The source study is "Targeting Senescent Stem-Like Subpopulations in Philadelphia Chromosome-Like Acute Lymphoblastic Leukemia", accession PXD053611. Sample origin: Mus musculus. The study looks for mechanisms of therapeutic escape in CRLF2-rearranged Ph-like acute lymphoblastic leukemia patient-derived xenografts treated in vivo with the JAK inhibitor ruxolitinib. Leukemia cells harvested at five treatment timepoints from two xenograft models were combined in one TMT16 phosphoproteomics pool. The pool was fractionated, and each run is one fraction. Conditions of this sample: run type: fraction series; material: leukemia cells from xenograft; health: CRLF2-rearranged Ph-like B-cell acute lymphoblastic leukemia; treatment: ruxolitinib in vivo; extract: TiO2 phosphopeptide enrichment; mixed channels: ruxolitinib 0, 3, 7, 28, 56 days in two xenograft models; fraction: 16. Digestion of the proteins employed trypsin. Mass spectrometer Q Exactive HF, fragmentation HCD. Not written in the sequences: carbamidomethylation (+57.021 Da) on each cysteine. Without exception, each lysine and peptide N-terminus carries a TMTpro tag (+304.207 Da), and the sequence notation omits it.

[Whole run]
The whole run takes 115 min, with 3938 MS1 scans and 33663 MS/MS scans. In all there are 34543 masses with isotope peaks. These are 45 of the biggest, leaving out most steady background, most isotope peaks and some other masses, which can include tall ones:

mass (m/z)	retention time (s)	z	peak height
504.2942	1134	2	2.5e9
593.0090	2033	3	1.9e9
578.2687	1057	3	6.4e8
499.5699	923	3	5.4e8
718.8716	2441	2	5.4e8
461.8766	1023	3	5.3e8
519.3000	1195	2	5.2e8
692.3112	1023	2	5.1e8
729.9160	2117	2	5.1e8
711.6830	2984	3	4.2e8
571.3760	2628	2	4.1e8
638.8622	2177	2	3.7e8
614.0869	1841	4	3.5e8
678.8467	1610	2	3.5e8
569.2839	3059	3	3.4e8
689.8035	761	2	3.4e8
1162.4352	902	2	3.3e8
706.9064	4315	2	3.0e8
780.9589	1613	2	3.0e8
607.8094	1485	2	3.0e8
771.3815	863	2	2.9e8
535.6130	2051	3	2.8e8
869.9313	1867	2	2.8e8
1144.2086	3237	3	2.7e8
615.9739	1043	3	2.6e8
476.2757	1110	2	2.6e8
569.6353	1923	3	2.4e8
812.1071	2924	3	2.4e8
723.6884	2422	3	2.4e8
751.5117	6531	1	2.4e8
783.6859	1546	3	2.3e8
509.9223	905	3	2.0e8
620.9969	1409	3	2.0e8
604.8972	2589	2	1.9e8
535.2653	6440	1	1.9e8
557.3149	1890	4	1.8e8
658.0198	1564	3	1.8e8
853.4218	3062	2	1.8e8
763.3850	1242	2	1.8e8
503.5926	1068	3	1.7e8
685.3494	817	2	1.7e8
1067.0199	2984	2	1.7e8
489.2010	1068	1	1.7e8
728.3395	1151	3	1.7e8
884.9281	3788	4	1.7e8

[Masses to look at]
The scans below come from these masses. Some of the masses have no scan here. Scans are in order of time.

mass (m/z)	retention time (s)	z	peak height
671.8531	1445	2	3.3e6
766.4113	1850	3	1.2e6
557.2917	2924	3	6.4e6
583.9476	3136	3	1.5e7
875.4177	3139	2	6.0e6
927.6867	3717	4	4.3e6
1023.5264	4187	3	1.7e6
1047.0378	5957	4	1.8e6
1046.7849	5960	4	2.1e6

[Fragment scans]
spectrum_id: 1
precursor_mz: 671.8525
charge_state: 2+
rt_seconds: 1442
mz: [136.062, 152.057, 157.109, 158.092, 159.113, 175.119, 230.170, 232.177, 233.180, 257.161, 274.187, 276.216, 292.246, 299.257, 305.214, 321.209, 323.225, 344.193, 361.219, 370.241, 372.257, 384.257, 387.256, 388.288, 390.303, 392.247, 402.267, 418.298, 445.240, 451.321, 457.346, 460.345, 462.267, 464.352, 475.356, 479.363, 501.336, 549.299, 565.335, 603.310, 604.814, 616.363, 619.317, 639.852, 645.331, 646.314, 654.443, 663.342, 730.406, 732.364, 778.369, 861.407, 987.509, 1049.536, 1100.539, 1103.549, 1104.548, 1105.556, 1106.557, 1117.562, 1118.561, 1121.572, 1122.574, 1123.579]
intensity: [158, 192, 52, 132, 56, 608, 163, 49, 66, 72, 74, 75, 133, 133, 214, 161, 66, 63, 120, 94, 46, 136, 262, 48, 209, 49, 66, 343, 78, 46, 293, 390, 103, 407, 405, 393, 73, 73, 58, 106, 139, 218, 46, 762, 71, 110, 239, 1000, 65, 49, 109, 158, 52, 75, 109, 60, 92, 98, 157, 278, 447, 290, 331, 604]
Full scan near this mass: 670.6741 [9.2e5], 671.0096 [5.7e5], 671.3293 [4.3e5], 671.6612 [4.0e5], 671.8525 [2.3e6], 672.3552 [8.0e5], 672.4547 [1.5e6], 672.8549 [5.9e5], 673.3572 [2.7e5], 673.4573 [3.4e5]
Peptide call: LM[Oxidation]DNSTSVR - 0.99
Explained peaks:
- y1, 175.119
- y2, 274.187
- y3, 361.219
- y4, 462.267
- y5, 549.299
- y6, 663.342
- y7, 778.369
- b1, 418.298
- b2, 565.335
- y1-H2O, 157.109
- y1-NH3, 158.092
- y2-NH3, 257.161
- y3-NH3, 344.193
- y4-NH3, 445.240
- y6-H2O, 645.331
- y6-NH3, 646.314
- y8-CH4SO, 861.407
- b2-CH4SO, 501.336
- b3-CH4SO, 616.363
- b4-CH4SO, 730.406
- a1, 390.303
- p-CH4SO^2+, 639.852
- tag ion, 305.214

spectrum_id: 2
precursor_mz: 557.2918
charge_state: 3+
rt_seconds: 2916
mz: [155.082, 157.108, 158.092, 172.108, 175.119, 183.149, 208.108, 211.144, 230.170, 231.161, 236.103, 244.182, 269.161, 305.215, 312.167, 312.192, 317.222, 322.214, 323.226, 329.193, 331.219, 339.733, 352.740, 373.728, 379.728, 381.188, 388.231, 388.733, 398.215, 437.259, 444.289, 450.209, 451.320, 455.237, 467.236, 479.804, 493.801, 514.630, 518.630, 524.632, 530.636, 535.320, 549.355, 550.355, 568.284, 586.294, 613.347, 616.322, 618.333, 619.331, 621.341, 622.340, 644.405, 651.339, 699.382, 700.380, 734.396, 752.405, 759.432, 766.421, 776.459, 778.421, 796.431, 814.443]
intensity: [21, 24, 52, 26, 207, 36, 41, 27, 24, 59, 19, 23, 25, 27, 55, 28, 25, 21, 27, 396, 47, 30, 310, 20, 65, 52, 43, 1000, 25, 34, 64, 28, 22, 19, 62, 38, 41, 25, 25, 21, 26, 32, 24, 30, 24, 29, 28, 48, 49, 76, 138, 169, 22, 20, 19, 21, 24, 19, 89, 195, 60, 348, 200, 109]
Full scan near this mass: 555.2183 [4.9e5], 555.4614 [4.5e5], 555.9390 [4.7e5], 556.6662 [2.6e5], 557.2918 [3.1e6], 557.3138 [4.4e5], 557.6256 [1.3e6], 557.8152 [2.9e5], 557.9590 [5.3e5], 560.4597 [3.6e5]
Peptide call: RISDPLTSS[Phospho]PGR - 0.75 / RISDPLT[Phospho]SSPGR - 0.15
Explained peaks (best match):
- y1, 175.119
- y3, 329.193
- b1^2+, 231.161
- b3^2+, 331.219
- b4, 776.459
- b4^2+, 388.733
- b5^2+, 437.259
- b6^2+, 493.801
- y1-H2O, 157.108
- y1-NH3, 158.092
- y3-NH3, 312.167
- y4-H3PO4, 398.215
- y6-H3PO4, 586.294
- y7-H3PO4, 699.382
- y8-H3PO4, 796.431
- b3-NH3, 644.405
- b3-H2O^2+, 322.214
- b4-NH3, 759.432
- b4-H2O^2+, 379.728
- b7-H2O^2+, 535.320
- p-H3PO4^3+, 524.632
- PG internal, 155.082
- PL-CO internal, 183.149
- PL internal, 211.144
- PLT internal, 312.192
- tag ion, 305.215

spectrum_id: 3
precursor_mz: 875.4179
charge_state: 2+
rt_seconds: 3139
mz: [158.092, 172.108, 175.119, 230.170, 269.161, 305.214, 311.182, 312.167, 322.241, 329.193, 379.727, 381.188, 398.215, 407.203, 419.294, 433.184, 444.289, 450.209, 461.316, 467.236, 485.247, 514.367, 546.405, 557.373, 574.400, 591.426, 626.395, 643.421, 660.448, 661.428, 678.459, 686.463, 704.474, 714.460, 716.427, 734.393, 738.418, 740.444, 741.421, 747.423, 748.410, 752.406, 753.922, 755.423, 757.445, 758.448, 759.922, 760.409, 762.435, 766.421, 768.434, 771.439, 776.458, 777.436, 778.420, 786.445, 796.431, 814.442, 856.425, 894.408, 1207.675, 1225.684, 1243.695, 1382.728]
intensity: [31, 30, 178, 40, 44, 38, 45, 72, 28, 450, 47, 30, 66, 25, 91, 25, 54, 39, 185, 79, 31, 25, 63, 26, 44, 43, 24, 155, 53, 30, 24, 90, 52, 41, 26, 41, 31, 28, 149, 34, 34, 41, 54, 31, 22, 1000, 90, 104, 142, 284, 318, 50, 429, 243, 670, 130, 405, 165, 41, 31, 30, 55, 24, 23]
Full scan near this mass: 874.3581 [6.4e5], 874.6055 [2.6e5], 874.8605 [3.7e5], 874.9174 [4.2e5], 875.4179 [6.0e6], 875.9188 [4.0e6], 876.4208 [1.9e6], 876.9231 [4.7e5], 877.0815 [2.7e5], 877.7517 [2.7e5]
Peptide call: RIS[Phospho]DPLTSS[Phospho]PGR - 0.98
Explained peaks:
- y1, 175.119
- y3, 329.193
- y8, 894.408
- b1, 461.316
- b2, 574.400
- b4, 856.425
- y1-NH3, 158.092
- y3-H2O, 311.182
- y3-NH3, 312.167
- y4-H3PO4, 398.215
- y5-H3PO4, 485.247
- y8-H3PO4, 796.431
- b2-NH3, 557.373
- b3-H3PO4, 643.421
- b4-H3PO4, 758.448
- a2, 546.405
- tag ion, 305.214

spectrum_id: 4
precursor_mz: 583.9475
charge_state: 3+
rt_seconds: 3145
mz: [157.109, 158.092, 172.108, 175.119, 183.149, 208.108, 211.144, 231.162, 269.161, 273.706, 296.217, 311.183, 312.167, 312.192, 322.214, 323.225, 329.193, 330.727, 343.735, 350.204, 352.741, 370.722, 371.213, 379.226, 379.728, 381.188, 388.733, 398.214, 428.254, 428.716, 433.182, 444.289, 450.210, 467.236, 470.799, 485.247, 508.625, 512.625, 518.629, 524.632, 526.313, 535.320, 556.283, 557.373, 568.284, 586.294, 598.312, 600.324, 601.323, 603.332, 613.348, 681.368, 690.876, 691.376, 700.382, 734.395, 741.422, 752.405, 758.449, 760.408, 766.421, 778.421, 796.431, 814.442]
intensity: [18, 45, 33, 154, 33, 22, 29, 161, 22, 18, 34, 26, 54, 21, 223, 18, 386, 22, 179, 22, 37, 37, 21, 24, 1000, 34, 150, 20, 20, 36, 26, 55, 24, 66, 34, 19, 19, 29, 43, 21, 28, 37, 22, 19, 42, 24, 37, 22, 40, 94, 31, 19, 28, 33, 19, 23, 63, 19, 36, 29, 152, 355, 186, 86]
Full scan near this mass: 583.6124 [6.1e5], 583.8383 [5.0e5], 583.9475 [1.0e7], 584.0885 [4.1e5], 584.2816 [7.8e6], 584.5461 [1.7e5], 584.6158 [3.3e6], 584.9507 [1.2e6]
Peptide call: RIS[Phospho]DPLTSS[Phospho]PGR - 0.95
Explained peaks:
- y1, 175.119
- y3, 329.193
- b1^2+, 231.162
- b4^2+, 428.716
- y1-H2O, 157.109
- y1-NH3, 158.092
- y3-H2O, 311.183
- y3-NH3, 312.167
- y4-H3PO4, 398.214
- y5-H3PO4, 485.247
- y6-H3PO4, 586.294
- y8-H3PO4, 796.431
- b2-NH3, 557.373
- b3-H3PO4^2+, 322.214
- b4-H3PO4, 758.449
- b4-H3PO4^2+, 379.728
- b5-H3PO4^2+, 428.254
- b7-H3PO4^2+, 535.320
- PL-CO internal, 183.149
- PL internal, 211.144
- PLT internal, 312.192

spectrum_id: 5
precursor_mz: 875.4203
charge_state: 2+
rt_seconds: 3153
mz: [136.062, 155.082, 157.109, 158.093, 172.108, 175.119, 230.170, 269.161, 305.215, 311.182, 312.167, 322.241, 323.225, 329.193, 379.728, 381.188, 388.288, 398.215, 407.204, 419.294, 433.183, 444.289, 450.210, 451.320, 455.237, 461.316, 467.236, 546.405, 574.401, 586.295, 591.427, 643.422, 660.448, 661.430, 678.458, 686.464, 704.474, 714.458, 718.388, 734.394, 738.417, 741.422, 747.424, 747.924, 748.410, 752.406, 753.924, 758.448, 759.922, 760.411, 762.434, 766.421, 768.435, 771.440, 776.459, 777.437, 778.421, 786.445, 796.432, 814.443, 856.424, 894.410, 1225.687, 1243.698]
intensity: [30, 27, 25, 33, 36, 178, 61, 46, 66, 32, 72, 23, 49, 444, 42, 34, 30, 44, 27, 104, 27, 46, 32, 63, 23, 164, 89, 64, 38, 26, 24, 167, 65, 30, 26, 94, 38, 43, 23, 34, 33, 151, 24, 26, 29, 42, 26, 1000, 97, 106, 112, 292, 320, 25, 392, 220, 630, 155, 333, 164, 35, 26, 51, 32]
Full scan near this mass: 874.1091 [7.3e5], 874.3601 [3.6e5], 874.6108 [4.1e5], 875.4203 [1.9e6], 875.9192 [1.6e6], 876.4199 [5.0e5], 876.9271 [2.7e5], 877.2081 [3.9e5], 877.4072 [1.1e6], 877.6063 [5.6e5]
The same precursor as scan 3 and at about the same time. The peaks in common include scan 3's b1, b2, b4, y1, y3 and y8.
Peptide call: RIS[Phospho]DPLTSS[Phospho]PGR - 0.95
Explained peaks:
- y1, 175.119
- y3, 329.193
- y8, 894.410
- b1, 461.316
- b2, 574.401
- b4, 856.424
- y1-H2O, 157.109
- y1-NH3, 158.093
- y3-H2O, 311.182
- y3-NH3, 312.167
- y4-H3PO4, 398.215
- y6-H3PO4, 586.295
- y8-H3PO4, 796.432
- b3-H3PO4, 643.422
- b4-H3PO4, 758.448
- a2, 546.405
- tag ion, 305.215

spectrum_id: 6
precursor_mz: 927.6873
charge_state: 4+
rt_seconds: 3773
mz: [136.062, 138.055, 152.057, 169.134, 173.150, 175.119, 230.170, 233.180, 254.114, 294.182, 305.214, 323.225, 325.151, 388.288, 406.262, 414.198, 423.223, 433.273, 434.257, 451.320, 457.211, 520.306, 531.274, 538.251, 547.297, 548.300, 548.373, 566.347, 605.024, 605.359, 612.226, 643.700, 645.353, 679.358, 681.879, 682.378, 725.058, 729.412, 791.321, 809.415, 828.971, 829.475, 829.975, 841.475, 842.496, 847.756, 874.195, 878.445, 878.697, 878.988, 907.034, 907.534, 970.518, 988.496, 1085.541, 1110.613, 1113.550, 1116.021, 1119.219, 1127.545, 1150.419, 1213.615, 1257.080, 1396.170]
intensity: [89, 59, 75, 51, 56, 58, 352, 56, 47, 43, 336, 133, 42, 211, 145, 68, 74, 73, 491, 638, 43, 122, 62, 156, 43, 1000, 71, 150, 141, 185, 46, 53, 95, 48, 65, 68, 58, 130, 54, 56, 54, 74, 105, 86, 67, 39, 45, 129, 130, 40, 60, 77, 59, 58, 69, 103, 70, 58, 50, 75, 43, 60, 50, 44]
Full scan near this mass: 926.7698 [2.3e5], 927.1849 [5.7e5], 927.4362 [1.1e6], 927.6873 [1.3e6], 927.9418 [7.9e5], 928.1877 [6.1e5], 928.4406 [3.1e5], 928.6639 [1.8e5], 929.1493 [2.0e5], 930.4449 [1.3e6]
Peptide call: no peptide assigned

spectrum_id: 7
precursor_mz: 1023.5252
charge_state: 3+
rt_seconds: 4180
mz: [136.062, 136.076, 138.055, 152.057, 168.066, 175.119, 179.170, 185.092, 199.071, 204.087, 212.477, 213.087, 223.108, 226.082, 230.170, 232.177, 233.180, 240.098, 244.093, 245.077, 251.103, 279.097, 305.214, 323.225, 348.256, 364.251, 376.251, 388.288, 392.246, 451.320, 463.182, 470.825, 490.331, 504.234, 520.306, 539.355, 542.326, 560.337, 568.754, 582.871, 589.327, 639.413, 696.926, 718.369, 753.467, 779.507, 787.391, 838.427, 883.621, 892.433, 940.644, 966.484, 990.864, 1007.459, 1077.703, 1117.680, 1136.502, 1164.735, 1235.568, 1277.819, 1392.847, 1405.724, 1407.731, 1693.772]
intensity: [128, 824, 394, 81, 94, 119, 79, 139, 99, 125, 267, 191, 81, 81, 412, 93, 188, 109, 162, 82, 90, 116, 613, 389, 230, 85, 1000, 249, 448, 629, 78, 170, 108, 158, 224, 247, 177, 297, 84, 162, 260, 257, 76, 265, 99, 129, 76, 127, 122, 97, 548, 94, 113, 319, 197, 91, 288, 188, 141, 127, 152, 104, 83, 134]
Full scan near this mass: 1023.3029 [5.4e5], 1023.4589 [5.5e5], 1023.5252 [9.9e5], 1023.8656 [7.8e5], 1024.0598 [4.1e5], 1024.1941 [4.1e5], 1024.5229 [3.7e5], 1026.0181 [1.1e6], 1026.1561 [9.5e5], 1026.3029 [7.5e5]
Peptide call: SQS[Phospho]ESSDEVTELDLSHGKK - 0.75 / SQSES[Phospho]SDEVTELDLSHGKK - 0.15 / SQSESS[Phospho]DEVTELDLSHGKK - 0.10
Explained peaks (best match):
- y1, 451.320
- y2, 883.621
- y3, 940.644
- y3^2+, 470.825
- y4, 1077.703
- y4^2+, 539.355
- y5, 1164.735
- y5^2+, 582.871
- y6, 1277.819
- y6^2+, 639.413
- y7, 1392.847
- y7^2+, 696.926
- y8^2+, 753.467
- b1, 392.246
- b2, 520.306
- b3-H3PO4, 589.327
- b4-H3PO4, 718.369
- b6-H3PO4, 892.433
- b7-H3PO4, 1007.459
- b8-H3PO4, 1136.502
- b9-H3PO4, 1235.568
- b13-H3PO4, 1693.772
- a1, 364.251
- p-H3PO4^3+, 990.864
- tag ion, 305.214

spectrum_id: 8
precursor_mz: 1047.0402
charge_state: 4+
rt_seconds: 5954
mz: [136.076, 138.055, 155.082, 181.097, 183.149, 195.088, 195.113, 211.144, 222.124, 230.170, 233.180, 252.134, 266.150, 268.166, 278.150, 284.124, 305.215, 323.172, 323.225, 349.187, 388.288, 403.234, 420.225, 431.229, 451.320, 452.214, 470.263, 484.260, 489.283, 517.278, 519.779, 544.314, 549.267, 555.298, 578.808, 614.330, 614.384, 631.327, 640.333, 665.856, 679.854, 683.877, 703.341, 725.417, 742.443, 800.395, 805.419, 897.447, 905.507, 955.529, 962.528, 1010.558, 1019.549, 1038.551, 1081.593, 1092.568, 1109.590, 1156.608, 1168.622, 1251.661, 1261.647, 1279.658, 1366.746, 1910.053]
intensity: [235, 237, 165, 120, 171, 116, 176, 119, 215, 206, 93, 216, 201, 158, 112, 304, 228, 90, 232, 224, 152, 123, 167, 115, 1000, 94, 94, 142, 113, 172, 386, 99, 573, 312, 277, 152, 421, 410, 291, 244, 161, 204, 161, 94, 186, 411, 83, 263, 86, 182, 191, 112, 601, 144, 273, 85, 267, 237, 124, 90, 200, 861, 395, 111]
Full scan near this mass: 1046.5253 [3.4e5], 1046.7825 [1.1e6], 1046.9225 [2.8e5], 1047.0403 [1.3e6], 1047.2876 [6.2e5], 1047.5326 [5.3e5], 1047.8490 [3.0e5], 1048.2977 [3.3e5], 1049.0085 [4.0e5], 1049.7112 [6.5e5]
Peptide call: RSSSSSAAAST[Phospho]PPPGPPAPADPLGYLPLHGGYQYK selected as M+2 - 0.75 / RSSSSSAAAS[Phospho]TPPPGPPAPADPLGYLPLHGGYQYK selected as M+2 - 0.15
Explained peaks (best match):
- y1, 451.320
- y2, 614.384
- y3, 742.443
- y4, 905.507
- y5, 962.528
- y6, 1019.549
- y7, 1156.608
- y7^2+, 578.808
- y9, 1366.746
- y9^2+, 683.877
- y14, 1910.053
- y14^2+, 955.529
- b7^2+, 484.260
- b8, 1038.551
- b8^2+, 519.779
- b9, 1109.590
- b9^2+, 555.298
- y3-NH3, 725.417
- b9-NH3, 1092.568
- b11-H3PO4, 1279.658
- b11-H3PO4^2+, 640.333
- a8, 1010.558
- a9, 1081.593
- PG internal, 155.082
- PL-CO internal, 183.149
- HG internal, 195.088
- PP internal, 195.113
- PL internal, 211.144
- PPG internal, 252.134
- PPA internal, 266.150
- PLG internal, 268.166
- PAD internal, 284.124
- GPPA internal, 323.172
- PPPG internal, 349.187
- PGPPA internal, 420.225
- PLGY internal, 431.229
- PAPAD internal, 452.214
- PPGPPA internal, 517.278
- PLGYL internal, 544.314
- PPAPAD internal, 549.267
- imm. Y, 136.076
- tag ion, 305.215

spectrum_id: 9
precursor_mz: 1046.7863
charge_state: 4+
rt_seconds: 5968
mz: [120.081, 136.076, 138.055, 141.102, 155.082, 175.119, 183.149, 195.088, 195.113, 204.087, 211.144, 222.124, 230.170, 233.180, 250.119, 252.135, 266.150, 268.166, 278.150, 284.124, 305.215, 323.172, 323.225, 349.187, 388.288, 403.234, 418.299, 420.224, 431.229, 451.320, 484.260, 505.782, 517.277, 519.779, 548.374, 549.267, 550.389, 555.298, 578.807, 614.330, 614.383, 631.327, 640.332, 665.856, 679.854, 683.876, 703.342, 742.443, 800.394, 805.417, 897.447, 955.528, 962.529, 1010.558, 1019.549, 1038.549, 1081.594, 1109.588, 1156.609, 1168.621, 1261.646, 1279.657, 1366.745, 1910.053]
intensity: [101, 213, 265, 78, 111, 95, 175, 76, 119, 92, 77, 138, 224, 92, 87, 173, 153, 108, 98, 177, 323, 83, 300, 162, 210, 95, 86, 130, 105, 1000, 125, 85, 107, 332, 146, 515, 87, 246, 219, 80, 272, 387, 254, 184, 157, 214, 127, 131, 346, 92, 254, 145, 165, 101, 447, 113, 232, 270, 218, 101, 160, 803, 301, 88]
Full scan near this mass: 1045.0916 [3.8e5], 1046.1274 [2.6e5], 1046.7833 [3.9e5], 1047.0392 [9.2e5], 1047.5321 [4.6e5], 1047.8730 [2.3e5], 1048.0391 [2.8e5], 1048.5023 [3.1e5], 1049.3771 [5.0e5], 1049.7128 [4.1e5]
Peptide call: RSSSSSAAAST[Phospho]PPPGPPAPADPLGYLPLHGGYQYK selected as M+1 - 0.75 / RSSSSSAAAS[Phospho]TPPPGPPAPADPLGYLPLHGGYQYK selected as M+1 - 0.10
Explained peaks (best match):
- y1, 451.320
- y2, 614.383
- y3, 742.443
- y5, 962.529
- y6, 1019.549
- y7, 1156.609
- y7^2+, 578.807
- y9, 1366.745
- y9^2+, 683.876
- y14, 1910.053
- y14^2+, 955.528
- b7^2+, 484.260
- b8, 1038.549
- b8^2+, 519.779
- b9, 1109.588
- b9^2+, 555.298
- b11-H3PO4, 1279.657
- b11-H3PO4^2+, 640.332
- a8, 1010.558
- a9, 1081.594
- PG internal, 155.082
- PL-CO internal, 183.149
- HG internal, 195.088
- PP internal, 195.113
- PL internal, 211.144
- PPG internal, 252.135
- PPA internal, 266.150
- PLG internal, 268.166
- PAD internal, 284.124
- GPPA internal, 323.172
- PPPG internal, 349.187
- PGPPA internal, 420.224
- PLGY internal, 431.229
- PPGPPA internal, 517.277
- PPAPAD internal, 549.267
- imm. Y, 136.076
- tag ion, 305.215

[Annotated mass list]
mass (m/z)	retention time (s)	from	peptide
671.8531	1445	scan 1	LM[Oxidation]DNSTSVR
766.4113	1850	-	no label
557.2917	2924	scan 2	RISDPLTSS[Phospho]PGR (site uncertain)
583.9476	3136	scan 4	RIS[Phospho]DPLTSS[Phospho]PGR
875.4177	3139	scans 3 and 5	RIS[Phospho]DPLTSS[Phospho]PGR
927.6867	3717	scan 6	no label
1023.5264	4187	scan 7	SQS[Phospho]ESSDEVTELDLSHGKK (site uncertain)
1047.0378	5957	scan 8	RSSSSSAAAST[Phospho]PPPGPPAPADPLGYLPLHGGYQYK selected as M+2 (site uncertain)
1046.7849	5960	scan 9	RSSSSSAAAST[Phospho]PPPGPPAPADPLGYLPLHGGYQYK selected as M+1 (site uncertain)